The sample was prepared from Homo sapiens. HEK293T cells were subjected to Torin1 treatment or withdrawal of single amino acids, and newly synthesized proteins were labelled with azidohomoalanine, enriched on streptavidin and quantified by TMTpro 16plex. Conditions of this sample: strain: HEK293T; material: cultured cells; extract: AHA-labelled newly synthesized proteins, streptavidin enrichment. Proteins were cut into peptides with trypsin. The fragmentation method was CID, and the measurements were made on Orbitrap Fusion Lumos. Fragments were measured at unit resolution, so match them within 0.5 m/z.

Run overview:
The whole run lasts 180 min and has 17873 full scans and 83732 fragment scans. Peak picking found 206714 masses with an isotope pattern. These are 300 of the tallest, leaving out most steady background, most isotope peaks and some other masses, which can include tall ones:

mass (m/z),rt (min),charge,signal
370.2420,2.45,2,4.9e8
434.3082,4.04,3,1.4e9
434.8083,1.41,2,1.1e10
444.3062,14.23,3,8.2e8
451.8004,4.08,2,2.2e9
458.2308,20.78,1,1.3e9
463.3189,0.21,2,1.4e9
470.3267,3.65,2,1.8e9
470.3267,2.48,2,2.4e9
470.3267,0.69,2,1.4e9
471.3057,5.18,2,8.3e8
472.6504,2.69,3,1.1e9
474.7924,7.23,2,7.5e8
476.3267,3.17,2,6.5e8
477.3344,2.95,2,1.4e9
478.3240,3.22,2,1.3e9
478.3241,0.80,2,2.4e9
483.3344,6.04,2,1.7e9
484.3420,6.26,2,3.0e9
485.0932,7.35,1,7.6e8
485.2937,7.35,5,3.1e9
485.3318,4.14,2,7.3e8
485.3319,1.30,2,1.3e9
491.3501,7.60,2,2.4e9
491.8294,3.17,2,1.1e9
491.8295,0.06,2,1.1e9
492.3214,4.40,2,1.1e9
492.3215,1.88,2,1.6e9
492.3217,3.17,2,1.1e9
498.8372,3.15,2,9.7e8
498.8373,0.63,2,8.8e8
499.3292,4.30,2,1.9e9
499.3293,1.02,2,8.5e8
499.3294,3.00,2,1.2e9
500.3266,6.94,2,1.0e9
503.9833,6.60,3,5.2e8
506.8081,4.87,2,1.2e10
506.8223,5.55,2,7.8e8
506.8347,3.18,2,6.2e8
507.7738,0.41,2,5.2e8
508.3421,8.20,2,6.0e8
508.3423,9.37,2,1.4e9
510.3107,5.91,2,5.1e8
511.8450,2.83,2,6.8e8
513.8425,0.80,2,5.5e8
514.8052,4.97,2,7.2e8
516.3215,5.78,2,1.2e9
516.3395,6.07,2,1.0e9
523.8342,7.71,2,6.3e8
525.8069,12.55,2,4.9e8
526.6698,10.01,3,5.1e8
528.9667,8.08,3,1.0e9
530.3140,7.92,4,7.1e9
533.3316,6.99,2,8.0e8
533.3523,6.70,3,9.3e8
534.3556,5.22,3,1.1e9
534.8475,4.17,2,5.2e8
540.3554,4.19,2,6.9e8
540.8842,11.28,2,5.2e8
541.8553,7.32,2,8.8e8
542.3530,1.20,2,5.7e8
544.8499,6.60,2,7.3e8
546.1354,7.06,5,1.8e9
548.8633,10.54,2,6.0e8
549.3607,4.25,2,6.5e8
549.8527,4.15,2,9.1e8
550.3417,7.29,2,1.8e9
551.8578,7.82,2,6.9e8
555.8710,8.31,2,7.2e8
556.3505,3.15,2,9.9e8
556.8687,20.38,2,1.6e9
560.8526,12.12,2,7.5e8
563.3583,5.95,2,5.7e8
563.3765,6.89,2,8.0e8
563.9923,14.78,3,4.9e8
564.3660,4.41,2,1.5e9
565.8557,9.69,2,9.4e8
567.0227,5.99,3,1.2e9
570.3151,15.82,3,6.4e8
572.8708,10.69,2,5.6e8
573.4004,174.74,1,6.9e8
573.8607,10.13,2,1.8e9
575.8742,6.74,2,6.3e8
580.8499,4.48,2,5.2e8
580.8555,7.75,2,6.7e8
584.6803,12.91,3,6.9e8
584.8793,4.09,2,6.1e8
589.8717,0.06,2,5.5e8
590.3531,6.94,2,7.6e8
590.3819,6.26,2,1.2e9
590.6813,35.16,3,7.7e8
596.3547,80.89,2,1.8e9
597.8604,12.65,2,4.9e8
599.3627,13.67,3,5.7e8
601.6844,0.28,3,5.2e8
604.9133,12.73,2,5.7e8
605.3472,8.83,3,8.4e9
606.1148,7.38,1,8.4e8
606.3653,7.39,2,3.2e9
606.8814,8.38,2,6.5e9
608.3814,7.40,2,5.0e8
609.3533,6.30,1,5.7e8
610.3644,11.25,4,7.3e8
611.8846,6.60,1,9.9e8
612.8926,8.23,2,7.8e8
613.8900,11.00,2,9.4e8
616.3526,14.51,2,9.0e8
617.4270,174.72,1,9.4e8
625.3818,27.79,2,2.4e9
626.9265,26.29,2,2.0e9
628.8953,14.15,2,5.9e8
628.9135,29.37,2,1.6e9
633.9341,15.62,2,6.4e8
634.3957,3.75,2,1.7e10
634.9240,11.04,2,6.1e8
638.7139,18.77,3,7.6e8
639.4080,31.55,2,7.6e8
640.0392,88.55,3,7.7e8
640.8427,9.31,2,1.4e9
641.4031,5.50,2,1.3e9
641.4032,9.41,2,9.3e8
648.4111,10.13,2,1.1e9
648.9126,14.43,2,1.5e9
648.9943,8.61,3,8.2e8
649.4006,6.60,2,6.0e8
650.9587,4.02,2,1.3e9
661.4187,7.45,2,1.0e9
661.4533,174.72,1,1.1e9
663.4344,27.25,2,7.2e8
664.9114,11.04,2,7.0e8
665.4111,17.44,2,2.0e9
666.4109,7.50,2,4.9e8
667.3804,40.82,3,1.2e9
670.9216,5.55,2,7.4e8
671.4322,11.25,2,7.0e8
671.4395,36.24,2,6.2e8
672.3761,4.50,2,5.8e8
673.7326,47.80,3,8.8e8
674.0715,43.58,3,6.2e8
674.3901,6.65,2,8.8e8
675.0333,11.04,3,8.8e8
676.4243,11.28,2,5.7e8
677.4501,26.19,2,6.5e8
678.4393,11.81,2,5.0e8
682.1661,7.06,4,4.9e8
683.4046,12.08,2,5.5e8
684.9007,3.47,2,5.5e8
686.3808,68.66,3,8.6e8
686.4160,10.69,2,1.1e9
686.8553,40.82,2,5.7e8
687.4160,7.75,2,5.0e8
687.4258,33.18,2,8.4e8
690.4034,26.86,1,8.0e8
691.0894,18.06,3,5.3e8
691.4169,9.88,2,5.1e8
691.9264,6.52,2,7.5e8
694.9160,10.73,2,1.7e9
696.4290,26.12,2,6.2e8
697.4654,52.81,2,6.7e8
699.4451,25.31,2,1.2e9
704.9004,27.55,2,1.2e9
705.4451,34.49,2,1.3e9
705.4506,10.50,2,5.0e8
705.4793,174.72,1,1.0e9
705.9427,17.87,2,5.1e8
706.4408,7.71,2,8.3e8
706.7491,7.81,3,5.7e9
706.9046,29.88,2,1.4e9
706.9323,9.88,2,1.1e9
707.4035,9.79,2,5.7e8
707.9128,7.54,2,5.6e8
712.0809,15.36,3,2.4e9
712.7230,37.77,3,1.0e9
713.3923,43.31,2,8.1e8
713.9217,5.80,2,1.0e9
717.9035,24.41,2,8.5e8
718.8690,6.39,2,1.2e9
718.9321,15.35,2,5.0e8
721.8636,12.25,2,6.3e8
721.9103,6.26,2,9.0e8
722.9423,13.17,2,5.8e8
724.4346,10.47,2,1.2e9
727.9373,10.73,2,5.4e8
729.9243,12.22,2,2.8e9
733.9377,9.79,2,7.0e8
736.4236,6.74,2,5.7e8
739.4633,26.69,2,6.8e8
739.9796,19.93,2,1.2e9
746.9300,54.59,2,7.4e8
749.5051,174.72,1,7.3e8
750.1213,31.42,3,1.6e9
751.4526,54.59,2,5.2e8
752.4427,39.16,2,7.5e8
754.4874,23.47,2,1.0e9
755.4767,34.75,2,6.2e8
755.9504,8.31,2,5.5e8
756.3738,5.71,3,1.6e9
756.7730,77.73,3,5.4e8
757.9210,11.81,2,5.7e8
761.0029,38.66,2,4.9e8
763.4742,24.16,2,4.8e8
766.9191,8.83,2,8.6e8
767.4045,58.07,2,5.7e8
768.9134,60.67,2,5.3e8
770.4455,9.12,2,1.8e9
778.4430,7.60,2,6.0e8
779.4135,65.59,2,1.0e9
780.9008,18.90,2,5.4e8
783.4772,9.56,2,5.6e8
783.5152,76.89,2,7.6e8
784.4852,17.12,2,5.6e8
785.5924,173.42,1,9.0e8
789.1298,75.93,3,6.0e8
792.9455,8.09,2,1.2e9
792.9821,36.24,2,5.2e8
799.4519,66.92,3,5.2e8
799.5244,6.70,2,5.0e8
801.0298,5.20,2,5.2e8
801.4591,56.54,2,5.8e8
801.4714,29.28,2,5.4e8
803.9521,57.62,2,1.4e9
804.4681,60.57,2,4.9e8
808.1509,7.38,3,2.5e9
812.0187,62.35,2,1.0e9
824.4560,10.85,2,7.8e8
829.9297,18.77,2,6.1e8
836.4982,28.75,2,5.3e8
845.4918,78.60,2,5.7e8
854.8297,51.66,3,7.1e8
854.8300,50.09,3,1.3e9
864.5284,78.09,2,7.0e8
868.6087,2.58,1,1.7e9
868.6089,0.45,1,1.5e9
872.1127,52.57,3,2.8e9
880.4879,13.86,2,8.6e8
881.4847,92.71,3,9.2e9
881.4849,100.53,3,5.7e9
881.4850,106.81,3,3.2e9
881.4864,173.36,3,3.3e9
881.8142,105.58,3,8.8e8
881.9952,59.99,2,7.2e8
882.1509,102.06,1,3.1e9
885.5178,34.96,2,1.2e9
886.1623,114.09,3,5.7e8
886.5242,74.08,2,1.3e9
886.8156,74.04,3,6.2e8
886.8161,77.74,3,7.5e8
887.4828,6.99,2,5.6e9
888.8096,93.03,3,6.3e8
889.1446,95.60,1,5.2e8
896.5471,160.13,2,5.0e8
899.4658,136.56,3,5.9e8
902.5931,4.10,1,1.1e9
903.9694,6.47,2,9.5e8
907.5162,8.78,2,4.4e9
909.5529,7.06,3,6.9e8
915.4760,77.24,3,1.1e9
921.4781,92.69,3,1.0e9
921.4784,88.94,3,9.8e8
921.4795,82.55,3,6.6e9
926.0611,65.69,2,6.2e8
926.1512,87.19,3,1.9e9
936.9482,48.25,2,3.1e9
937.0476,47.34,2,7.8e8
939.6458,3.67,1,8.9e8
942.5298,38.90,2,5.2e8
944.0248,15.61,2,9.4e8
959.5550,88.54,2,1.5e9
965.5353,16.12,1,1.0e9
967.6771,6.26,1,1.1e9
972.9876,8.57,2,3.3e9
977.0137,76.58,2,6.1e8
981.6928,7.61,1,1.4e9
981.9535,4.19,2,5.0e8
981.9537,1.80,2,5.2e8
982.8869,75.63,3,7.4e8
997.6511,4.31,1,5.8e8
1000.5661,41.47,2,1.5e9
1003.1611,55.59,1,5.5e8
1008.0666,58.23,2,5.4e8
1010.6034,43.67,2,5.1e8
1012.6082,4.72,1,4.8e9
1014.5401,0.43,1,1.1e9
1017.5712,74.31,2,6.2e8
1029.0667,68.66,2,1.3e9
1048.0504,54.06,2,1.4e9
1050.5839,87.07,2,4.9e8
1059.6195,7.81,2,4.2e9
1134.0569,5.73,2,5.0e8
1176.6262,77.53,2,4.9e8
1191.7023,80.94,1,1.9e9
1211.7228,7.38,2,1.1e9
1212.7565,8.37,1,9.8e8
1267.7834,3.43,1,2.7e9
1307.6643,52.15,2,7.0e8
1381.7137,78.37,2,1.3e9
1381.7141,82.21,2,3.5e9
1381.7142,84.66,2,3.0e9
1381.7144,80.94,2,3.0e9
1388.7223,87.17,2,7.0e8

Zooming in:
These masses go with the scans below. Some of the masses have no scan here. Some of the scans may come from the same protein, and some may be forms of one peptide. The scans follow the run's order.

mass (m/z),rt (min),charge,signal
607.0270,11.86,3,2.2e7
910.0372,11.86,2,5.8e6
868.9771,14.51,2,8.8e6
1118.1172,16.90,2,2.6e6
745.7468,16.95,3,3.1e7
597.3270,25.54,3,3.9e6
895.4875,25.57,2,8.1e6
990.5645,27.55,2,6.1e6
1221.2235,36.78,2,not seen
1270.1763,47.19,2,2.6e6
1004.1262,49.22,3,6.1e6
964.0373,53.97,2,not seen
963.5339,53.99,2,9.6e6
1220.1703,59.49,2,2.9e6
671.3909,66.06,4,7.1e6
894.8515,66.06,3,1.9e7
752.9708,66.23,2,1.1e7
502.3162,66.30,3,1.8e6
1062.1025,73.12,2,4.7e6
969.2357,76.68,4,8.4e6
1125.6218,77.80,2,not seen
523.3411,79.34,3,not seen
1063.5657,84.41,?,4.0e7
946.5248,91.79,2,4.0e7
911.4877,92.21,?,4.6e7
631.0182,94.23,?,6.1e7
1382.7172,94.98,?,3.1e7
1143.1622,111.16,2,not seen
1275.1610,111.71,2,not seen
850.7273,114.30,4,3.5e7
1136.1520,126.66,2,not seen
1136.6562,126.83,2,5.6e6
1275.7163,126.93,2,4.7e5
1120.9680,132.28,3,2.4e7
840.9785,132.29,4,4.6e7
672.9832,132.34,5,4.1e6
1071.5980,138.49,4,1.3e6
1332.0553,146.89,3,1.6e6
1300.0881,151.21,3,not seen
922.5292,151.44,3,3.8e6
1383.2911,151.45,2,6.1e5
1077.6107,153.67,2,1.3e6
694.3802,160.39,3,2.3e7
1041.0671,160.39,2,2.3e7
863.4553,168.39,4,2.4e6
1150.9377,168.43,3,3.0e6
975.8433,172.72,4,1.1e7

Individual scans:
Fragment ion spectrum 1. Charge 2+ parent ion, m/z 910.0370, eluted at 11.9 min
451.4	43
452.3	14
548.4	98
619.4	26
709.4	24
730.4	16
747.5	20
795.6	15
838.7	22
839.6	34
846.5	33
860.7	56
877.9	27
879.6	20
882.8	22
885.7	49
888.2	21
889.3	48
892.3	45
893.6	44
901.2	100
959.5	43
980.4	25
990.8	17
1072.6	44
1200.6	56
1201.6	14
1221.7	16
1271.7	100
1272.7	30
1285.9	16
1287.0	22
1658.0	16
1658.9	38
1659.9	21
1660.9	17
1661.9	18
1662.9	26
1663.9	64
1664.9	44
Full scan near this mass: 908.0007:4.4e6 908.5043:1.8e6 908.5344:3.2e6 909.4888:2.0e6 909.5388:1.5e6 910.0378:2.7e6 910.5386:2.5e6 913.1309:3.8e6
Assignment: (+304.21)-FQEHIIQAPK(+304.21)
Certainty: 99%
Peak identities: parent-H2O^2+ = 901.2 | b8 = 1271.7 | y2 = 548.4 | b7 = 1200.6 | y5 = 860.7 | b6 = 1072.6 | b5 = 959.5 | y1 = 451.4 | b4 = 846.5 | b8 M+1 = 1272.7 | y3 = 619.4 | b3 = 709.4 | y4 = 747.5 | y4-NH3 = 730.4 | y8-H2O = 1221.7 | b7 M+1 = 1201.6 | b1 = 452.3

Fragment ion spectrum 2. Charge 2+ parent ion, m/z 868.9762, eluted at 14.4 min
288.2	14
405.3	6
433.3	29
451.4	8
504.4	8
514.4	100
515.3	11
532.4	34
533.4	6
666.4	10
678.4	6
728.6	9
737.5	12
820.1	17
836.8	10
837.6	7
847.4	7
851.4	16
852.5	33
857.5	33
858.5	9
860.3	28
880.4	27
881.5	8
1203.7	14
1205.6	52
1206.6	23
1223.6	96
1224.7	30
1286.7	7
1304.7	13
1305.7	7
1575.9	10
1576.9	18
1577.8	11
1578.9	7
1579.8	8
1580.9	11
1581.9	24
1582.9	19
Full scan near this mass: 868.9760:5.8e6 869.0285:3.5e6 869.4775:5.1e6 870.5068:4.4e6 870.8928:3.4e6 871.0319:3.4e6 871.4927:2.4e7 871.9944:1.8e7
Assignment: (+304.21)-QVPVEPGPDPELR
Certainty: 99%
Peak identities: y4 or b2-H2O = 514.4 | b9 = 1223.6 | y11 = 1205.6 | b2 = 532.4 | b5 = 857.5 | b9 M+1 = 1224.7 | b1 = 433.3 | parent-H2O^2+ = 860.3 | y8 = 880.4 | y2 = 288.2 | y12 = 1304.7 | b4 = 728.6 | b5 M+1 = 858.5 | y8 M+1 = 881.5 | a2 = 504.4 | y12 M+1 = 1305.7 | y12-H2O = 1286.7 | a1 = 405.3 | b2 M+1 = 533.4

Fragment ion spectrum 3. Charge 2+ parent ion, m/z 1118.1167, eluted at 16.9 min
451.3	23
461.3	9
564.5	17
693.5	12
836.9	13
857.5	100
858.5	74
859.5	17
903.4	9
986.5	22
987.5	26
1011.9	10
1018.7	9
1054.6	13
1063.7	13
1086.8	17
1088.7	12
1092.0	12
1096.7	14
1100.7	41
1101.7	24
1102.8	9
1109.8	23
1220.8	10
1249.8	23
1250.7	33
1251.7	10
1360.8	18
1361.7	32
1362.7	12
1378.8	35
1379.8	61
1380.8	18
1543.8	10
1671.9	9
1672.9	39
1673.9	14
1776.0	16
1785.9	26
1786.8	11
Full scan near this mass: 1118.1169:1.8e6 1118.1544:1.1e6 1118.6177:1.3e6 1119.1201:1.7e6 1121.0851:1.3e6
Assignment: (+304.21)-RPSPDEPMTNLELK(+304.21)
Certainty: 90%
Peak identities: b5 = 857.5 | y9 = 1378.8 | y9-NH3 = 1361.7 | y1 = 451.3 | y8 = 1249.8 | b6 = 986.5 | y9-H2O = 1360.8 | y2 = 564.5 | y9-NH3 M+1 = 1362.7 | y3 = 693.5 | b12 = 1671.9 | b1 = 461.3

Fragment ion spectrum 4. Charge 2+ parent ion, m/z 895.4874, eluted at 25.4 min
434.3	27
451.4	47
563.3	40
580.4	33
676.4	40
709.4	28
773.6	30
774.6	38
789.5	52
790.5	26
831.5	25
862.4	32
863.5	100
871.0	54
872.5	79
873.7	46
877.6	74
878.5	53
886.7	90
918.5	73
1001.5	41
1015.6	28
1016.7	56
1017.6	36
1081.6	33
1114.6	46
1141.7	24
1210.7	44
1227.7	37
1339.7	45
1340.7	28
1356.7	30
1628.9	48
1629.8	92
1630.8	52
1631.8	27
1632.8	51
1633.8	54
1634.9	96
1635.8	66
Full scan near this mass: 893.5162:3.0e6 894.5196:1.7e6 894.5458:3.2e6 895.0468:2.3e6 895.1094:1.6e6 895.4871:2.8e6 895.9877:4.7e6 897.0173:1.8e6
Assignment: (+304.21)-EELLEYEEK(+304.21)
Certainty: 99%
Peak identities: parent-H2O^2+ = 886.7 | y4 = 872.5 | b5 = 918.5 | b4 = 789.5 | y1 = 451.4 | y4 M+1 = 873.7 | y6 = 1114.6 | b8 = 1339.7 | b7 = 1210.7 | y5 = 1001.5 | b3 = 676.4 | b2 = 563.3 | y7 = 1227.7 | b6 = 1081.6 | y2 = 580.4 | y8 = 1356.7 | b8 M+1 = 1340.7 | y3 = 709.4 | b1 = 434.3 | b4 M+1 = 790.5

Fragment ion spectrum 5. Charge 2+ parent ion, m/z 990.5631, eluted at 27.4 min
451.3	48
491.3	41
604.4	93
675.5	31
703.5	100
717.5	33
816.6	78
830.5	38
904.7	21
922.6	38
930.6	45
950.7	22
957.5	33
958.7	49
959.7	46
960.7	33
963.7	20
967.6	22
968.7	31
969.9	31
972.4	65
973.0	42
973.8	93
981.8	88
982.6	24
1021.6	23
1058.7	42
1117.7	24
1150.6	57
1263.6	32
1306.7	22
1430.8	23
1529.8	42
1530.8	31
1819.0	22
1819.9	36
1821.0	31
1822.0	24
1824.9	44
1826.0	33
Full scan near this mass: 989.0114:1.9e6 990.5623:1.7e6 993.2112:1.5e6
Assignment: (+304.21)-NANLIEVNEEVK(+304.21)
Certainty: 99%
Peak identities: b3 = 604.4 | parent-H2O^2+ = 981.8 | y7 = 1150.6 | y1 = 451.3 | b11 = 1529.8 | b7 = 1058.7 | y5 = 922.6 | b5 = 830.5 | b4 = 717.5 | y8 = 1263.6 | b11 M+1 = 1530.8 | b10 = 1430.8 | y6 = 1021.6

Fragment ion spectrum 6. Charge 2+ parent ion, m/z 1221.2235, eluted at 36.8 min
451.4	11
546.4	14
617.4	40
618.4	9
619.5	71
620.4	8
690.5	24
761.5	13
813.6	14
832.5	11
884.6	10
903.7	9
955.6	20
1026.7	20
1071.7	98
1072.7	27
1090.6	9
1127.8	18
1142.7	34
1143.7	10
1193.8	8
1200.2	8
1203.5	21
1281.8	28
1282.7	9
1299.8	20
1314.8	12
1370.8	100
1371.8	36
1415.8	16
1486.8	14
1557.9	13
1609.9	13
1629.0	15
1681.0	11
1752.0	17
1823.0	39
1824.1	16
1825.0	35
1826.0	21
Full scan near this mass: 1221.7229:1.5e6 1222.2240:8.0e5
Assignment: (+304.21)-VAAAPVAAATTAAPAAAAAPAK(+304.21)
Certainty: 99%
Peak identities: b13 = 1370.8 | y9 = 1071.7 | y3 = 619.5 | b4 = 617.4 | b19 = 1823.0 | b13 M+1 = 1371.8 | y18 = 1825.0 | y10 = 1142.7 | b12-H2O = 1281.8 | y9 M+1 = 1072.7 | y4 = 690.5 | y18 M+1 = 1826.0 | b12 = 1299.8 | b9 = 1026.7 | b8 = 955.6 | b10 = 1127.8 | b18 = 1752.0 | b19 M+1 = 1824.1 | y13 = 1415.8 | y16 = 1629.0 | y14 = 1486.8 | b3 = 546.4 | b6 = 813.6 | b16 = 1609.9 | y15 = 1557.9 | y5 = 761.5 | y12 = 1314.8 | b17 = 1681.0 | y6 = 832.5 | y1 = 451.4 | b7 = 884.6 | y10 M+1 = 1143.7 | y7 = 903.7 | b12-H2O M+1 = 1282.7 | b4 M+1 = 618.4 | y3 M+1 = 620.4

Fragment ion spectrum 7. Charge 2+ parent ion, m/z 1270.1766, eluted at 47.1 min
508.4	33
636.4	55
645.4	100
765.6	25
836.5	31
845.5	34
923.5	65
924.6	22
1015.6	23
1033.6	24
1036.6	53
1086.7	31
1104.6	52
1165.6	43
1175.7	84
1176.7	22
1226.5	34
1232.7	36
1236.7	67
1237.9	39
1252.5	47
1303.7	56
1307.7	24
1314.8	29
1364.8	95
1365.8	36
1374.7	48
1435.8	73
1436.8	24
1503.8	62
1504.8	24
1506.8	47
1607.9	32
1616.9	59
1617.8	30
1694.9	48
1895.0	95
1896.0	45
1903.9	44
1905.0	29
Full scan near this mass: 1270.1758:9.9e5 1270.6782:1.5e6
Assignment: (+304.21)-GPADSLSTAAGAAELSAEGAGK(+304.21)
Certainty: 99%
Peak identities: b4 = 645.4 | y12 = 1364.8 | y18 = 1895.0 | b10 = 1175.7 | y13 = 1435.8 | y10 = 1236.7 | y7 = 923.5 | b14 = 1503.8 | b15 = 1616.9 | b12 = 1303.7 | y4 = 636.4 | y8 = 1036.6 | b9 = 1104.6 | b13 = 1374.7 | y16 = 1694.9 | y14 = 1506.8 | y18 M+1 = 1896.0 | b18 = 1903.9 | y9 = 1165.6 | y10 M+1 = 1237.9 | y12 M+1 = 1365.8 | b11 = 1232.7 | b6 = 845.5 | y2 = 508.4 | y15 = 1607.9 | y6 = 836.5 | b9-H2O = 1086.7 | b15 M+1 = 1617.8 | b18 M+1 = 1905.0 | y5 = 765.6 | b14 M+1 = 1504.8 | y11 = 1307.7 | b8 = 1033.6 | y13 M+1 = 1436.8 | b8-H2O = 1015.6 | y7 M+1 = 924.6 | b10 M+1 = 1176.7

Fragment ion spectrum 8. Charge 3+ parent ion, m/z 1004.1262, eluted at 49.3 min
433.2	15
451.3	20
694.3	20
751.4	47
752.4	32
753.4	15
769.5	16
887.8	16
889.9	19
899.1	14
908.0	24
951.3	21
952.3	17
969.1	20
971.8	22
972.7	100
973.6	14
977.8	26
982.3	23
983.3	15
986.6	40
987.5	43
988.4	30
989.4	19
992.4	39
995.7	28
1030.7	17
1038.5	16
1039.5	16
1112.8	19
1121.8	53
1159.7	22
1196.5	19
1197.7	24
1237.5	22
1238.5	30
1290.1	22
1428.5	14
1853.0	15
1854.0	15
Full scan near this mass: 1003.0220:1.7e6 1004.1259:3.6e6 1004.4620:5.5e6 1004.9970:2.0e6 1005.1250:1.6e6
Assignment: (+304.21)-GGGGSFGYSYGGGSGGGFSASSLGGGFGGGSR isolated at M+1
Certainty: 35%
Peak identities: y26^2+ = 1121.8 | y9 = 751.4 | b8 = 987.5 | b20^2+ = 986.6 | b8 M+1 = 988.4 | b10 = 1237.5 | b19^2+ or y11 = 951.3 | y8 = 694.3 | y14 = 1196.5 | y12 = 1038.5 | y5 = 433.2

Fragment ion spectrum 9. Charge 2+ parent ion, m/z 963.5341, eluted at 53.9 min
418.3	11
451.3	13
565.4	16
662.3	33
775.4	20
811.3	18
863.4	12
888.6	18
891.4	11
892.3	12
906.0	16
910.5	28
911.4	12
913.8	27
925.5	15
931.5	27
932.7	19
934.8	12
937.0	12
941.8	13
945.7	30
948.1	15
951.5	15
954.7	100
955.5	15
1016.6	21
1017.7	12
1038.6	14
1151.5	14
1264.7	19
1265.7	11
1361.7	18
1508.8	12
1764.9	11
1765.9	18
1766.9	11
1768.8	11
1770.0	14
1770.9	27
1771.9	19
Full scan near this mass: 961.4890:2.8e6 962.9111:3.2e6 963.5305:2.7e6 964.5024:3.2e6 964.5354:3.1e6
Assignment: (+304.21)-IEDLLQSEENK(+304.21)
Certainty: 99%
Peak identities: parent-H2O^2+ = 954.7 | b3 = 662.3 | y5 = 910.5 | b6 = 1016.6 | b4 = 775.4 | y8 = 1264.7 | b5 = 888.6 | b9 = 1361.7 | y2 = 565.4 | y6 = 1038.6 | y7 = 1151.5 | y1 = 451.3 | y10 = 1508.8 | y5 M+1 = 911.4 | b6 M+1 = 1017.7 | y8 M+1 = 1265.7 | b1 = 418.3

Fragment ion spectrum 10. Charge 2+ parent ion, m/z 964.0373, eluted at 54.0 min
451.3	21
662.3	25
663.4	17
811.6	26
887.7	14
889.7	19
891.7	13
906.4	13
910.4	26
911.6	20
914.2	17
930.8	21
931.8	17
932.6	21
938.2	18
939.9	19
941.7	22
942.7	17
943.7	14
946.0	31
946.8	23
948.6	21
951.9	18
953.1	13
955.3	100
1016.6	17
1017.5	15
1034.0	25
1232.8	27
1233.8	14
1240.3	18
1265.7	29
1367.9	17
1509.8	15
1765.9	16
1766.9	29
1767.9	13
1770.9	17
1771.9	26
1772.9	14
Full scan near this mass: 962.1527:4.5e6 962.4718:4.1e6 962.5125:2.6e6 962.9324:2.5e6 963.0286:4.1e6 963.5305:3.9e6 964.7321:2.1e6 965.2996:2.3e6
Assignment: (+304.21)-IEDLLQSEENK(+304.21) isolated at M+1
Certainty: 25%
Next best: (+304.21)-IEDLLQSEEN(+0.98)K(+304.21) - 10%
Either deamidation, or the instrument picked a heavier isotope.
Peak identities, assuming the first: b8 = 1232.8 | y5 = 910.4 | b3 = 662.3 | y1 = 451.3 | b6 = 1016.6 | b8 M+1 = 1233.8

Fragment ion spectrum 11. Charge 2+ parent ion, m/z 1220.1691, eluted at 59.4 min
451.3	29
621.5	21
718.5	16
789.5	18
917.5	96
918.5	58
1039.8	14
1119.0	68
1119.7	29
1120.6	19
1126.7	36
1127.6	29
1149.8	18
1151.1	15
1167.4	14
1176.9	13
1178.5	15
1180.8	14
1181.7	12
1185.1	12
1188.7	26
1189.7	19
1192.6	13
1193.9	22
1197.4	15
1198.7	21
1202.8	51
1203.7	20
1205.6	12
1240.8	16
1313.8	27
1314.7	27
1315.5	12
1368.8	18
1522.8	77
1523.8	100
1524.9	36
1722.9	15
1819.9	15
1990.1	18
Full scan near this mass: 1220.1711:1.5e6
Assignment: (+304.21)-INGEAQPWLSTSTEGLK(+304.21)
Certainty: 90%
Peak identities: b6 = 917.5 | y11 = 1522.8 | b6 M+1 = 918.5 | y8 = 1126.7 | y8 M+1 = 1127.6 | y1 = 451.3 | b9 = 1313.8 | b9 M+1 = 1314.7 | y3 = 621.5 | b5 = 789.5 | b4 = 718.5 | y7 = 1039.8

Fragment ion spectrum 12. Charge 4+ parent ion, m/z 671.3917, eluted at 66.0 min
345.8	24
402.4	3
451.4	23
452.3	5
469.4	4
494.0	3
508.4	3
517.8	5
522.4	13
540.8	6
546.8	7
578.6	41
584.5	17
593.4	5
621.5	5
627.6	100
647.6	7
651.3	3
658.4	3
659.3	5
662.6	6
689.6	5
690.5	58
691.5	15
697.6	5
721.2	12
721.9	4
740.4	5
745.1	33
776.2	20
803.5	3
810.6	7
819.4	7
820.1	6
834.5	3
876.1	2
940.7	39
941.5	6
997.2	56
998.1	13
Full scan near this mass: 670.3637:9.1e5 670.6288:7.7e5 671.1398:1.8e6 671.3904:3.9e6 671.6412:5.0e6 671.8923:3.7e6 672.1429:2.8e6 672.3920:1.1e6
Assignment: (+304.21)-K(+304.21)AEPMQWASLELPAAK(+304.21)
Certainty: 99%
Peak identities: y4 = 690.5 | b12^2+ = 997.2 | b11^2+ = 940.7 | y4^2+ = 345.8 | y1 = 451.4 | b8^2+ = 776.2 | y4 M+1 = 691.5 | y2 = 522.4 | b6^2+ = 647.6 | y3 = 593.4 | y1 M+1 = 452.3 | b3^2+ = 469.4 | y5^2+ = 402.4 | y5 = 803.5 | b10^2+ = 876.1

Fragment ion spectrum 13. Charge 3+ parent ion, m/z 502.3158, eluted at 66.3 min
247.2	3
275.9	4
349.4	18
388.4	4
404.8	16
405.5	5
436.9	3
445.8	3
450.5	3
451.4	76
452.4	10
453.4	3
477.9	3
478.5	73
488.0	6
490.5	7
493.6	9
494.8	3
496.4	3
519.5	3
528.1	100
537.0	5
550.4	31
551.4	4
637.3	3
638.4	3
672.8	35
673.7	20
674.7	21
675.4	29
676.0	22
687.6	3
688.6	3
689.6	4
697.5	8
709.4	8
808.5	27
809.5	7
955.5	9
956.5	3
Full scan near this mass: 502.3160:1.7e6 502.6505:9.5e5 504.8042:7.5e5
Assignment: (+304.21)-IFSGVFVK(+304.21)
Certainty: 98%
Peak identities: b7^2+ = 528.1 | y1 = 451.4 | b6^2+ = 478.5 | y2 = 550.4 | b5 = 808.5 | y3^2+ = 349.4 | b5^2+ = 404.8 | y1 M+1 = 452.4 | b6 = 955.5 | y3 = 697.5 | b4 = 709.4 | b5 M+1 = 809.5 | y2 M+1 = 551.4 | y2^2+ = 275.9 | b6 M+1 = 956.5

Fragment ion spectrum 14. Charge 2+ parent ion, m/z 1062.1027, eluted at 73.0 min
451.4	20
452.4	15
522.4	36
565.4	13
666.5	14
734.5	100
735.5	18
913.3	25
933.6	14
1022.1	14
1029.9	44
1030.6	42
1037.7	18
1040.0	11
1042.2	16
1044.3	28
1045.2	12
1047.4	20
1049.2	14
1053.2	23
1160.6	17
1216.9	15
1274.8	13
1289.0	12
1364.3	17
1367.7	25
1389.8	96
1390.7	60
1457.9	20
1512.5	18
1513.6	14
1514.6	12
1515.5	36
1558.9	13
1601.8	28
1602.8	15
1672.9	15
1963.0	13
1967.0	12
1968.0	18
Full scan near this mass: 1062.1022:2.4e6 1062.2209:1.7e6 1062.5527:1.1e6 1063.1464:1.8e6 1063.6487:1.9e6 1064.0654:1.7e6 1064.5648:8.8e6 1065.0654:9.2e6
Assignment: (+304.21)-FLTGPLNLNDPDAK(+304.21)
Certainty: 99%
Peak identities: y4 = 734.5 | b10 = 1389.8 | b10 M+1 = 1390.7 | b7-NH3 = 1030.6 | y2 = 522.4 | b12 = 1601.8 | parent-H2O^2+ = 1053.2 | y1 = 451.4 | y11 = 1457.9 | y4 M+1 = 735.5 | b8 = 1160.6 | b13 = 1672.9 | b12 M+1 = 1602.8 | b3 = 666.5 | b6 = 933.6 | b2 = 565.4 | b9 = 1274.8 | y12 = 1558.9

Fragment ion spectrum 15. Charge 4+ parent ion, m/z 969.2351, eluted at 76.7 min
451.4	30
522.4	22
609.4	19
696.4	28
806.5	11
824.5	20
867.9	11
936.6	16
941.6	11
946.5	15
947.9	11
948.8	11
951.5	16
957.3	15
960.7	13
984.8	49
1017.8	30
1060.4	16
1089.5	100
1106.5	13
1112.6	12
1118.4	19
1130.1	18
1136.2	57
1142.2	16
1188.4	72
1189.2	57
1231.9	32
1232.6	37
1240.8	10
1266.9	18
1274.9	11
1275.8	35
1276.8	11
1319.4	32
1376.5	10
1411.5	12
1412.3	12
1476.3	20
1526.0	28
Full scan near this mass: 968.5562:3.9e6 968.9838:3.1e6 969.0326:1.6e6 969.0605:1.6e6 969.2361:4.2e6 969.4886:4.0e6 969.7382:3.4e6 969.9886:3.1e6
Assignment: (+304.21)-DIENQYETQITQ(+0.98)IEHEVSSSGQEVQSSAK(+304.21)
Certainty: 25%
Next best: (+304.21)-DIEN(+0.98)QYETQITQIEHEVSSSGQEVQSSAK(+304.21) - 20%; (+304.21)-DIENQYETQ(+0.98)ITQIEHEVSSSGQEVQSSAK(+304.21) - 15%; (+304.21)-DIENQ(+0.98)YETQITQIEHEVSSSGQEVQSSAK(+304.21) - 15%
These differ only in where the modification sits.
Peak identities, assuming the first: b17^2+ = 1188.4 | b19^2+ = 1275.8 | b20^2+ = 1319.4 | b18^2+ = 1231.9 | y1 = 451.4 | y4 = 696.4 | b24^2+ = 1526.0 | y2 = 522.4 | y5 = 824.5 | b23^2+ = 1476.3 | y3 = 609.4 | y18^2+ = 1118.4 | b16-H2O^2+ = 1130.1 | y23^3+ = 936.6 | b13^2+ = 941.6 | y5-H2O = 806.5

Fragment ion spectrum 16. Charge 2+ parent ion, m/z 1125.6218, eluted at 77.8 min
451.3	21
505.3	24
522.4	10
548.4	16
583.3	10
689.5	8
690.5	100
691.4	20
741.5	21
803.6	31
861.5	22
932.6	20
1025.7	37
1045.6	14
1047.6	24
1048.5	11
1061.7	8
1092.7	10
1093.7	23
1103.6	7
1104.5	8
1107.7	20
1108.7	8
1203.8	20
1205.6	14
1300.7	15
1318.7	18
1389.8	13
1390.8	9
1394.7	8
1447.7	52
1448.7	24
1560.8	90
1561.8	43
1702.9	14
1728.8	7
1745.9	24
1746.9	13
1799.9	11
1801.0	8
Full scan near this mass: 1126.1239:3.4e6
Against scan 12, this peptide measures about 432.31 Da lighter. The peaks in common include scan 12's y1, y2, y4 and y5.
Assignment: (+304.21)-AEPMQWASLELPAAK(+304.21)
Certainty: 99%
Peak identities: y4 = 690.5 | b11 = 1560.8 | b10 = 1447.7 | b11 M+1 = 1561.8 | y5 = 803.6 | y13 = 1745.9 | b6 = 1047.6 | b2 = 505.3 | b10 M+1 = 1448.7 | b5 = 861.5 | y1 = 451.3 | y6 = 932.6 | y9 = 1203.8 | y4 M+1 = 691.4 | b9 = 1318.7 | b9-H2O = 1300.7 | b8 = 1205.6 | y7 = 1045.6 | y13 M+1 = 1746.9 | y10 = 1389.8 | b14 = 1799.9 | b6 M+1 = 1048.5 | y2 = 522.4 | y10 M+1 = 1390.8 | b14 M+1 = 1801.0

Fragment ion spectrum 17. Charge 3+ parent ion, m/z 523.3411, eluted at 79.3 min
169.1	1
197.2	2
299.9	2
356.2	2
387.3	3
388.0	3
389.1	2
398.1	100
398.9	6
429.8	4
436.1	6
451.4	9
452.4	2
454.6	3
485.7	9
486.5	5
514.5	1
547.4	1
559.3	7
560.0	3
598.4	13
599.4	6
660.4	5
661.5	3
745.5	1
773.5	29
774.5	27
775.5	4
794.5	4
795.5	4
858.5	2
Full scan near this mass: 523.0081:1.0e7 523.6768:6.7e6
Assignment: (+304.21)-EILIPVFK(+304.21) isolated at M+1
Certainty: 80%
Peak identities: y4^2+ = 398.1 | b4 = 773.5 | y2 = 598.4 | y1 = 451.4 | b6^2+ = 485.7 | y2 M+1 = 599.4 | b3 = 660.4 | y4 = 794.5 | b4^2+ = 387.3 | y5^2+ = 454.6 | y2^2+ = 299.9 | y1 M+1 = 452.4 | b2 = 547.4

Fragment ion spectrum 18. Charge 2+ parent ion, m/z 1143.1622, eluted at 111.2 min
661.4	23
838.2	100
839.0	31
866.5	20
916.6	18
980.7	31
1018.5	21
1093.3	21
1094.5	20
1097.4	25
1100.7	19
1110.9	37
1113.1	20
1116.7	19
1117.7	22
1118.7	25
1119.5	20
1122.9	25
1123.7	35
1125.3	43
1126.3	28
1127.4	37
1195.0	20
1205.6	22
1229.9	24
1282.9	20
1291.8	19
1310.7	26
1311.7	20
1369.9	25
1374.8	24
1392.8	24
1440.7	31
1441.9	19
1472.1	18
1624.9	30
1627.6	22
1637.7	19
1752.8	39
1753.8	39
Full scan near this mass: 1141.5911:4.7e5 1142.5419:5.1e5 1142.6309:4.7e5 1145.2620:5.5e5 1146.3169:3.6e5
Assignment: (+304.21)-LQDALASNAGLTQSIPILR
Certainty: 90%
Peak identities: y14 = 1440.7 | y16 = 1624.9 | y13 = 1369.9 | b3 = 661.4 | b8 = 1117.7 | y12 = 1282.9 | b8-NH3 = 1100.7 | b6 = 916.6

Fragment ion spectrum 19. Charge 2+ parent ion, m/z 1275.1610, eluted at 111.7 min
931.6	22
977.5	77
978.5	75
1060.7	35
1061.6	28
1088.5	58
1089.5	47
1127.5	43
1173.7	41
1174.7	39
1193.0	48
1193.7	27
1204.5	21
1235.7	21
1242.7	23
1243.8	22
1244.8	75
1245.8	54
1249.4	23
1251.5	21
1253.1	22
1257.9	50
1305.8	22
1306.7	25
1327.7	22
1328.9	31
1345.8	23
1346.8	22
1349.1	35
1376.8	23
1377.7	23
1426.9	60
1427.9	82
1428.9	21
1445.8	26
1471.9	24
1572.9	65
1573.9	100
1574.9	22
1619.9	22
Assignment: (+304.21)-LNATNIELATVQPGQNFHMF
Certainty: 90%
Peak identities: b11-NH3 = 1427.9 | y8 = 977.5 | b9 = 1244.8 | b12 = 1572.9 | b11-H2O = 1426.9 | b9 M+1 = 1245.8 | b8 = 1173.7 | b7 = 1060.7 | b7 M+1 = 1061.6 | b10 = 1345.8 | y12 = 1376.8 | y12 M+1 = 1377.7 | y11 = 1305.8 | b6 = 931.6 | b10 M+1 = 1346.8 | y10 = 1204.5 | b11-NH3 M+1 = 1428.9

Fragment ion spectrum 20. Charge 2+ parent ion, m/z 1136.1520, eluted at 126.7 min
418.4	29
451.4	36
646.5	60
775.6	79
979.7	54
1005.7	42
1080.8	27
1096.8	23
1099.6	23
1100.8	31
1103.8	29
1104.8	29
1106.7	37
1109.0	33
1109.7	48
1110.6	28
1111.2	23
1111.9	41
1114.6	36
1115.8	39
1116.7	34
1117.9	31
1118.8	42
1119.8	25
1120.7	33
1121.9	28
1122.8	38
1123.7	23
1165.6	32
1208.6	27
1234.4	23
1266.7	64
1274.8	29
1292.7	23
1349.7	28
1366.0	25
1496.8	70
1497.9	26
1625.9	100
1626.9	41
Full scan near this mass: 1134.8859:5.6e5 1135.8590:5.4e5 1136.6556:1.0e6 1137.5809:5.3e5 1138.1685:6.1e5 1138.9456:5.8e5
Assignment: (+304.21)-IVEPYVTWGFPNLK(+304.21)
Certainty: 99%
Peak identities: y11 = 1625.9 | y4 = 775.6 | b10 = 1496.8 | y8 = 1266.7 | b3 = 646.5 | y6 = 979.7 | b6 = 1005.7 | y11 M+1 = 1626.9 | b7 = 1106.7 | y1 = 451.4 | y7 = 1165.6 | b1 = 418.4 | b8-H2O = 1274.8 | b9 = 1349.7 | b10 M+1 = 1497.9 | y9 = 1366.0 | b8 = 1292.7

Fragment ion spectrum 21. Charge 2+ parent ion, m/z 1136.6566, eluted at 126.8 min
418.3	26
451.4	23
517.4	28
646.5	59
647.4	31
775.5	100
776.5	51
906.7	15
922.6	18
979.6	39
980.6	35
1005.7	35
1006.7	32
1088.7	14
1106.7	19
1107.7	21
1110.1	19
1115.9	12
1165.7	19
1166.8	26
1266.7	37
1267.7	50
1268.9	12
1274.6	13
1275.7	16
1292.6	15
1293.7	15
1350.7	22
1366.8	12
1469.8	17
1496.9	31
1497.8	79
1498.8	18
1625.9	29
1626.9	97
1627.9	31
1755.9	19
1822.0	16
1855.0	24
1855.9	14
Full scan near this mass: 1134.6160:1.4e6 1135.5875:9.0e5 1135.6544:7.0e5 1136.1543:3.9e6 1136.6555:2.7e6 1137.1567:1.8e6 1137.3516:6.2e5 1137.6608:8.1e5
Assignment: (+304.21)-IVEPYVTWGFPNLK(+304.21) isolated at M+1
Certainty: 75%
Next best: (+304.21)-IVEPYVTWGFPN(+0.98)LK(+304.21) - 20%
Either deamidation, or the instrument picked a heavier isotope.
Peak identities, assuming the first: y4 = 775.5 | b3 = 646.5 | y4 M+1 = 776.5 | y6 = 979.6 | y8 = 1266.7 | b6 = 1005.7 | b10 = 1496.9 | b3 M+1 = 647.4 | y11 = 1625.9 | b2 = 517.4 | b1 = 418.3 | y1 = 451.4 | b7 = 1106.7 | y7 = 1165.7 | y5 = 922.6 | b8-NH3 = 1275.7 | b5 = 906.7 | b7-H2O = 1088.7 | b8-H2O = 1274.6

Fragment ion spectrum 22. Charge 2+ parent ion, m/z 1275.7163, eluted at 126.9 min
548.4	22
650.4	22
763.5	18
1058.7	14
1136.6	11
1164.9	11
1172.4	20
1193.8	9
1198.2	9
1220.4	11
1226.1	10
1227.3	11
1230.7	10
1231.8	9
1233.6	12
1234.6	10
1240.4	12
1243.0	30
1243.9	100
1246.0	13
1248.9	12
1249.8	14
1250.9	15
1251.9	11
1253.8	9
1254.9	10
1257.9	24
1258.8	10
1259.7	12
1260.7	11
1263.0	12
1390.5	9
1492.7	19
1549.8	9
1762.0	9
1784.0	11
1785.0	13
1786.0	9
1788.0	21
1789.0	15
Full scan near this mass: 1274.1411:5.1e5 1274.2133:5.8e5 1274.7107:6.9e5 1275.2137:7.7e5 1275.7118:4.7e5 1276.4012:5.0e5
Assignment: (+304.21)-VMDIPYLNLEGPDLQPK(+304.21)
Certainty: 90%
Peak identities: y2 = 548.4 | b3 = 650.4 | y13 = 1788.0 | b10 = 1492.7 | b4 = 763.5 | y13 M+1 = 1789.0 | y7 = 1058.7 | b7 = 1136.6 | b11 = 1549.8 | b13 = 1762.0

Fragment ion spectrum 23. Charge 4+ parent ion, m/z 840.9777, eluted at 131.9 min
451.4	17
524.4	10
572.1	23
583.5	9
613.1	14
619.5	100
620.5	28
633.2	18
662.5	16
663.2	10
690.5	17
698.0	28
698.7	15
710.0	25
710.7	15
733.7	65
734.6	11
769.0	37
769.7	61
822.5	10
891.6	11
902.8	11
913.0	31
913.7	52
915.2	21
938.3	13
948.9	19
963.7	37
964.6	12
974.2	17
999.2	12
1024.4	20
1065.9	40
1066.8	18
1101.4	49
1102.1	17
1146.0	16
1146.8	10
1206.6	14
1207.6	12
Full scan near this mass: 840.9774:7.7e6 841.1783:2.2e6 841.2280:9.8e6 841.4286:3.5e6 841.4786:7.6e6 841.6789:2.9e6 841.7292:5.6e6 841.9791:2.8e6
Relative to scan 6, the neutral mass is about 919.45 Da heavier. The peaks in common include scan 6's y1, y3 and y4.
Assignment: (+304.21)-AFLADPSAFVAAAPVAAATTAAPAAAAAPAK(+304.21)
Certainty: 90%
Peak identities: y3 = 619.5 | b12^2+ = 733.7 | b21-H2O^2+ = 1101.4 | b20-H2O^2+ = 1065.9 | b13^2+ = 769.0 | y18^2+ = 913.0 | y3 M+1 = 620.5 | y10^2+ = 572.1 | b19^2+ = 1024.4 | y19^2+ = 948.9 | y1 = 451.4 | y4 = 690.5 | b22^2+ = 1146.0 | b9-H2O = 1206.6 | b17^2+ = 938.3 | b9-H2O M+1 = 1207.6 | a6 = 891.6 | b16^2+ = 902.8 | b5 = 822.5

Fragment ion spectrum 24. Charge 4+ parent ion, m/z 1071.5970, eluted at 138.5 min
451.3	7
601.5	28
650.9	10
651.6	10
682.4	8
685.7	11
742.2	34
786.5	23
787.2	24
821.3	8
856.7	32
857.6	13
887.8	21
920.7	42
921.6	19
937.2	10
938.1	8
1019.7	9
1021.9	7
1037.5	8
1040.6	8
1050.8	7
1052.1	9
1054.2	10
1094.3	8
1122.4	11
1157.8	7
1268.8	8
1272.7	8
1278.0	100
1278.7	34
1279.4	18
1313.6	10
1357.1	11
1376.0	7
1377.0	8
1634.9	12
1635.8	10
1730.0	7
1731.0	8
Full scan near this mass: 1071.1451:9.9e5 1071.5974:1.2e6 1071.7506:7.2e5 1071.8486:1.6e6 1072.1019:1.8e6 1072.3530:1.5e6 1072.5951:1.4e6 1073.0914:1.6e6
Assignment: (+304.21)-DSTPVIANVVSLASAPAAQPTVNSNSVLQGAVPTVTAK(+304.21)
Certainty: 60%
Peak identities: y23^2+ = 1278.0 | y6 = 920.7 | b9^2+ = 601.5 | b5-H2O or b13^2+ = 786.5 | y6 M+1 = 921.6 | y25^2+ = 1357.1 | b10^2+ = 650.9 | y24^2+ = 1313.6 | y7 = 1019.7 | y19^2+ = 1094.3 | y23-H2O^2+ = 1268.8 | a10 = 1272.7 | y1 = 451.3 | b15 = 1730.0

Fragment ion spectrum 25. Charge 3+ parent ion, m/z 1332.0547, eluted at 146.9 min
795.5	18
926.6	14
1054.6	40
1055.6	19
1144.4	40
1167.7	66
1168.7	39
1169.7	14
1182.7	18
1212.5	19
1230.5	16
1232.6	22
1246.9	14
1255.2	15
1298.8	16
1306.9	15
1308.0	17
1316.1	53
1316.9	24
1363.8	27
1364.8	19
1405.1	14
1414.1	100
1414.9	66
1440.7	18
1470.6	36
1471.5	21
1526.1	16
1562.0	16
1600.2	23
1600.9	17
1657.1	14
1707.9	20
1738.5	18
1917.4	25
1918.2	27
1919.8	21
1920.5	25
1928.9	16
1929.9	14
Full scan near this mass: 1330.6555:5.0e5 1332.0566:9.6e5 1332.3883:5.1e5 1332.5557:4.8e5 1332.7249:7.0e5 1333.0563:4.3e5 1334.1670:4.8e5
Assignment: (+304.21)-VDYIMQLPVPMDAALN(+0.98)K(+304.21)EELLEYEEK(+304.21)
Certainty: 80%
Peak identities: y19^2+ = 1414.1 | b7 = 1167.7 | y17^2+ = 1316.1 | b6 = 1054.6 | y14^2+ = 1144.4 | b7 M+1 = 1168.7 | y20^2+ = 1470.6 | b9 = 1363.8 | b24^2+ = 1707.9 | b9 M+1 = 1364.8 | b6 M+1 = 1055.6 | b4 = 795.5 | b20^2+ = 1440.7 | y24^2+ = 1738.5 | y21-H2O^2+ = 1526.1 | b22^2+ = 1562.0 | b17^2+ = 1255.2 | b5 = 926.6 | y23^2+ = 1657.1

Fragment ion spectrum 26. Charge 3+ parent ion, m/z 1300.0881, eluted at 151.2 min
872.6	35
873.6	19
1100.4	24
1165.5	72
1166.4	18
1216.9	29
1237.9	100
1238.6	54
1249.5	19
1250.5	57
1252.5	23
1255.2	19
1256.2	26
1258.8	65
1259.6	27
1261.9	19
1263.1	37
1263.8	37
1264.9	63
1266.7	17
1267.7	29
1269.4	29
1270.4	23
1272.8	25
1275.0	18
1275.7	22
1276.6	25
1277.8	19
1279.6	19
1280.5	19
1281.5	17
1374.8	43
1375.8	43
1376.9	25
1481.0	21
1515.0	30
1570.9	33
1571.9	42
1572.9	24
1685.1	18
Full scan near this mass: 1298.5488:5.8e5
Assignment: (+304.21)-LQGAVVPPVNGVEIHVDSVLPVPPIEFGVSPK(+304.21)
Certainty: 90%
Peak identities: y10 M+1 = 1375.8 | y10 = 1374.8 | b22^2+ = 1263.1 | b6 = 872.6 | y12 = 1570.9 | y21-H2O^2+ = 1272.8 | b26^2+ = 1481.0 | b10-H2O = 1261.9 | b10 = 1279.6 | b6 M+1 = 873.6

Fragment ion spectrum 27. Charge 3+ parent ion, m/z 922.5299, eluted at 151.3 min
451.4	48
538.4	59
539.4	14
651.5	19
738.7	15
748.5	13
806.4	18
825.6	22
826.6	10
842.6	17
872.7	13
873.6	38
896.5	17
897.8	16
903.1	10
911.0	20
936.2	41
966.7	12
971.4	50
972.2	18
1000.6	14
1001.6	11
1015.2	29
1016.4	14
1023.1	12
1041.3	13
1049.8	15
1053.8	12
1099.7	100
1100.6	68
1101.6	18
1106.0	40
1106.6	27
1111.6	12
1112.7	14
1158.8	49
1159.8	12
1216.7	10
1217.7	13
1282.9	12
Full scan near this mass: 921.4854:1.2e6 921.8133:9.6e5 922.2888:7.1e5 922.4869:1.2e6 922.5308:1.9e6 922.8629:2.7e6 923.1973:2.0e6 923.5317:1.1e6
Assignment: (+304.21)-GSYQFLVPIATFQIASSLSK(+304.21)
Certainty: 90%
Peak identities: b7 = 1099.7 | b7 M+1 = 1100.6 | y2 = 538.4 | b15^2+ = 971.4 | y1 = 451.4 | b18-H2O^2+ = 1106.0 | y5 = 825.6 | y3 = 651.5 | y6 = 896.5 | y4 = 738.7 | y2 M+1 = 539.4 | b6 = 1000.6 | b6 M+1 = 1001.6 | y5 M+1 = 826.6

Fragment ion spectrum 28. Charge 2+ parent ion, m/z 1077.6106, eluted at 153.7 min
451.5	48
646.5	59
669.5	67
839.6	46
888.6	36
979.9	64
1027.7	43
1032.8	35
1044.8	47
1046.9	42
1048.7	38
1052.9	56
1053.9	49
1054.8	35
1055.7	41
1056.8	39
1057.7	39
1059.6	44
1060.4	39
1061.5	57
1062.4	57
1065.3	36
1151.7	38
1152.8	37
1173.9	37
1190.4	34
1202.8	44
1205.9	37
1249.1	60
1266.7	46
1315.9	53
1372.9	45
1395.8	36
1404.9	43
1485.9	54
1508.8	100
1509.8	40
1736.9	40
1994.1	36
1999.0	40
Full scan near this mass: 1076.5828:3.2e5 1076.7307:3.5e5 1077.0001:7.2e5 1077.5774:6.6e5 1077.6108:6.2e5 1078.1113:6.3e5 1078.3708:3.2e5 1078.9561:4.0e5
Assignment: (+304.21)-LLDLENSLLGLPSFYR
Certainty: 99%
Peak identities: y13 = 1508.8 | y5 = 669.5 | b3 = 646.5 | b11 = 1485.9 | b9 = 1315.9 | y11 = 1266.7 | y7 = 839.6 | b10 = 1372.9 | b8 = 1202.8 | y15 = 1736.9 | y13 M+1 = 1509.8 | b5 = 888.6 | y12 = 1395.8

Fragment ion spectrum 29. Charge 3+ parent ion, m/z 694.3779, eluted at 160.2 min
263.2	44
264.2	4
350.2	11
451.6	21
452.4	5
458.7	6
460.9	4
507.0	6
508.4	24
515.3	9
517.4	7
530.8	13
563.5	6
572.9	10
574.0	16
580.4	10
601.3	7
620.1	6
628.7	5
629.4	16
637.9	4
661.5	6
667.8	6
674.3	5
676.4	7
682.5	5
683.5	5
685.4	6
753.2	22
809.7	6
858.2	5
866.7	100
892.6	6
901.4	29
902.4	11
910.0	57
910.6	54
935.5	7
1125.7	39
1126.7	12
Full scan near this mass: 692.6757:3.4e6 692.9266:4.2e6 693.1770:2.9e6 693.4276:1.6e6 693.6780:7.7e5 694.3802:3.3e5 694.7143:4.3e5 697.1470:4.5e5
Assignment: (+304.21)-VGASEATLLNMLNISPF
Certainty: 90%
Peak identities: b14^2+ = 866.7 | b15^2+ = 910.0 | y2 = 263.2 | b15-H2O^2+ = 901.4 | b8-H2O^2+ = 508.4 | b12^2+ = 753.2 | b9^2+ = 574.0 | y3 = 350.2 | y8 = 935.5 | b8^2+ = 517.4 | b4-H2O = 601.3

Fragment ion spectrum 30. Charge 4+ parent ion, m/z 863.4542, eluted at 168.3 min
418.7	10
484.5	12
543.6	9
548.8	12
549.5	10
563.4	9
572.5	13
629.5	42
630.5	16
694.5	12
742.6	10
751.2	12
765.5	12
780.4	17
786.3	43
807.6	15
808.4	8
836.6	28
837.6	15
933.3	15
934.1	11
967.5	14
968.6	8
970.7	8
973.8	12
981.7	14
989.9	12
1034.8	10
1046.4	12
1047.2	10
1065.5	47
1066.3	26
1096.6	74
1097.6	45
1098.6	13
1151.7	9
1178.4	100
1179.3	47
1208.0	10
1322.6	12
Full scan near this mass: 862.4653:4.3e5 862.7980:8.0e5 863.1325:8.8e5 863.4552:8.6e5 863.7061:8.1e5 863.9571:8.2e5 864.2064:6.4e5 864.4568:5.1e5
Assignment: (+304.21)-EFLAAMEPEPAPAPAPEEWLDILGNGLLR
Certainty: 90%
Peak identities: y22^2+ = 1178.4 | b7 = 1096.6 | y20^2+ = 1065.5 | b7 M+1 = 1097.6 | y6 = 629.5 | b5 = 836.6 | y6 M+1 = 630.5 | b6 = 967.5 | y5 = 572.5 | b4 = 765.5 | b3 = 694.5 | b9 = 1322.6 | b6^2+ = 484.5 | y7 = 742.6 | b2-H2O = 563.4 | y9 = 970.7 | b6 M+1 = 968.6

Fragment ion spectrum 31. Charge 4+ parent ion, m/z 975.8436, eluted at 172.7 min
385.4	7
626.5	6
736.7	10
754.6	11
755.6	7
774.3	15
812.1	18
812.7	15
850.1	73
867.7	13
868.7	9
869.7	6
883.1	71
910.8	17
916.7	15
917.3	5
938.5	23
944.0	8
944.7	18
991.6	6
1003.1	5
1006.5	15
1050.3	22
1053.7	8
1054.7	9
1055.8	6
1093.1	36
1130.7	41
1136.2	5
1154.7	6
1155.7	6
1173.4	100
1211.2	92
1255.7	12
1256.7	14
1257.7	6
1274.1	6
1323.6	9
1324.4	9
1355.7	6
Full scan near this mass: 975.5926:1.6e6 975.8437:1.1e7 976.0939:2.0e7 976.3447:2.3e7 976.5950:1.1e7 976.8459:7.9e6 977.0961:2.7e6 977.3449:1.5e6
Assignment: (+304.21)-LK(+304.21)PEIK(+304.21)DVIEQLNLVTTWLQLQIPR
Certainty: 99%
Peak identities: b16^3+ = 916.7 | b12^3+ = 774.3 | y7 = 867.7 | y10 = 1255.7 | y6 = 754.6 | b15^2+ = 1323.6 | y7 M+1 = 868.7 | y8 = 1053.7 | y6 M+1 = 755.6 | y3 = 385.4 | y5 = 626.5 | b14^2+ = 1274.1 | y9 = 1154.7

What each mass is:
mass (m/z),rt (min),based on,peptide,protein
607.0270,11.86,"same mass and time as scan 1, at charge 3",(+304.21)-FQEHIIQAPK(+304.21),CHORDC1
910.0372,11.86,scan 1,(+304.21)-FQEHIIQAPK(+304.21),CHORDC1
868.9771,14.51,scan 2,(+304.21)-QVPVEPGPDPELR,SLC19A1
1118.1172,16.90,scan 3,(+304.21)-RPSPDEPMTNLELK(+304.21),CHORDC1
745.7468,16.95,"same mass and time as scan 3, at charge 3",(+304.21)-RPSPDEPMTNLELK(+304.21),CHORDC1
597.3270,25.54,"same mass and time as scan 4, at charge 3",(+304.21)-EELLEYEEK(+304.21),USP5
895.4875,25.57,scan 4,(+304.21)-EELLEYEEK(+304.21),USP5
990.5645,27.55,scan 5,(+304.21)-NANLIEVNEEVK(+304.21),CCZ1
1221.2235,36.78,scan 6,(+304.21)-VAAAPVAAATTAAPAAAAAPAK(+304.21),RPLP0
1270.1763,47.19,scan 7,(+304.21)-GPADSLSTAAGAAELSAEGAGK(+304.21),IRF2BP2
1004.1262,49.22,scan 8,(+304.21)-GGGGSFGYSYGGGSGGGFSASSLGGGFGGGSR isolated at M+1 (only a guess),"KRT9 (or a close relative), a contaminant, if the peptide is right"
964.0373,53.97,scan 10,(+304.21)-IEDLLQSEENK(+304.21) isolated at M+1 (only a guess),"PARN, if the peptide is right"
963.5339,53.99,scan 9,(+304.21)-IEDLLQSEENK(+304.21),PARN
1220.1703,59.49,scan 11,(+304.21)-INGEAQPWLSTSTEGLK(+304.21),IRF2BP2
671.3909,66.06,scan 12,(+304.21)-K(+304.21)AEPMQWASLELPAAK(+304.21),CHORDC1
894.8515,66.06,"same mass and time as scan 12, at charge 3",(+304.21)-K(+304.21)AEPMQWASLELPAAK(+304.21),CHORDC1
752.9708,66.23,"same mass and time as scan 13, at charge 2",(+304.21)-IFSGVFVK(+304.21),RPL7L1
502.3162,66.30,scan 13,(+304.21)-IFSGVFVK(+304.21),RPL7L1
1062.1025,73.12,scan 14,(+304.21)-FLTGPLNLNDPDAK(+304.21),CCZ1
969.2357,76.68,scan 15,(+304.21)-DIENQYETQITQ(+0.98)IEHEVSSSGQEVQSSAK(+304.21) (only a guess),"KRT9 (or a close relative), a contaminant, if the peptide is right"
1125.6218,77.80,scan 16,(+304.21)-AEPMQWASLELPAAK(+304.21),CHORDC1
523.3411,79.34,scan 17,(+304.21)-EILIPVFK(+304.21) isolated at M+1 (uncertain),"ACLY, if the peptide is right"
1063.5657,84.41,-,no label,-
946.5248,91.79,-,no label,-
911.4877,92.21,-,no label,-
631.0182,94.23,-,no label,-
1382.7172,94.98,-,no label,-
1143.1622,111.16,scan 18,(+304.21)-LQDALASNAGLTQSIPILR,PRRC2B
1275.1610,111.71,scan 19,(+304.21)-LNATNIELATVQPGQNFHMF,PSMA5
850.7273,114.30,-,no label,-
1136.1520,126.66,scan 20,(+304.21)-IVEPYVTWGFPNLK(+304.21),RPL7L1
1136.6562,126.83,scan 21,(+304.21)-IVEPYVTWGFPNLK(+304.21) isolated at M+1 (uncertain),RPL7L1
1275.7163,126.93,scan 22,(+304.21)-VMDIPYLNLEGPDLQPK(+304.21),PARN
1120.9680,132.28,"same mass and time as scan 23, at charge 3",(+304.21)-AFLADPSAFVAAAPVAAATTAAPAAAAAPAK(+304.21),RPLP0
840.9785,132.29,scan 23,(+304.21)-AFLADPSAFVAAAPVAAATTAAPAAAAAPAK(+304.21),RPLP0
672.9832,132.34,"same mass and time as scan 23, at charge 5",(+304.21)-AFLADPSAFVAAAPVAAATTAAPAAAAAPAK(+304.21),RPLP0
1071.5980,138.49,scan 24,(+304.21)-DSTPVIANVVSLASAPAAQPTVNSNSVLQGAVPTVTAK(+304.21) (uncertain),"ZMYM4, if the peptide is right"
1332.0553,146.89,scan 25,(+304.21)-VDYIMQLPVPMDAALN(+0.98)K(+304.21)EELLEYEEK(+304.21) (uncertain),"USP5, if the peptide is right"
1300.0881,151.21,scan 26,(+304.21)-LQGAVVPPVNGVEIHVDSVLPVPPIEFGVSPK(+304.21),PRRC2B
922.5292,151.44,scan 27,(+304.21)-GSYQFLVPIATFQIASSLSK(+304.21),SLC19A1
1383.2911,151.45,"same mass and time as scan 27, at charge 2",(+304.21)-GSYQFLVPIATFQIASSLSK(+304.21),SLC19A1
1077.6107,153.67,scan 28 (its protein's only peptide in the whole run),(+304.21)-LLDLENSLLGLPSFYR,PXK (rests on one peptide)
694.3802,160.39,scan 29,(+304.21)-VGASEATLLNMLNISPF,RPLP0 (or a close relative)
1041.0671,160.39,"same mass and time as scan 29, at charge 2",(+304.21)-VGASEATLLNMLNISPF,RPLP0 (or a close relative)
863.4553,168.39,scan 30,(+304.21)-EFLAAMEPEPAPAPAPEEWLDILGNGLLR,FKBP8
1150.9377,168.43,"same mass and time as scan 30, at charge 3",(+304.21)-EFLAAMEPEPAPAPAPEEWLDILGNGLLR,FKBP8
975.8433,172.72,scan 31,(+304.21)-LK(+304.21)PEIK(+304.21)DVIEQLNLVTTWLQLQIPR,PSME1

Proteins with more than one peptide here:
- Scans 1, 3, 12 and 16: 4 peptides of Cysteine and histidine-rich domain-containing protein 1 (CHORDC1, Q9UHD1). These scans cover residues 92-101, 108-121 and 306-321 of its 332 residues.
- Scans 2 and 27: 2 peptides of Reduced folate transporter (SLC19A1, P41440). These scans cover residues 11-23 and 374-393 of its 591 residues.
- Scans 5 and 14: 2 peptides of Vacuolar fusion protein CCZ1 homolog (CCZ1, P86791). These scans cover residues 282-295 and 457-468 of its 482 residues.
- Scans 6, 23 and 29: 3 peptides of Large ribosomal subunit protein uL10 (RPLP0, P05388). These scans cover residues 167-183 and 267-297 of its 317 residues. 1 of the peptides could also come from a close relative.
- Scans 7 and 11: 2 peptides of Interferon regulatory factor 2-binding protein 2 (IRF2BP2, Q7Z5L9). These scans cover residues 268-289 and 372-388 of its 587 residues.
- Scans 9 and 22: 2 peptides of Poly(A)-specific ribonuclease PARN (PARN, O95453). These scans cover residues 188-198 and 427-443 of its 639 residues. Scan 10 may belong here too.
- Scans 13, 20 and 21: 2 peptides of Ribosomal protein uL30-like (RPL7L1, Q6DKI1). These scans cover residues 124-131 and 142-155 of its 255 residues.
- Scans 18 and 26: 2 peptides of Protein PRRC2B (PRRC2B, Q5JSZ5). These scans cover residues 1760-1791 and 1813-1831 of its 2229 residues.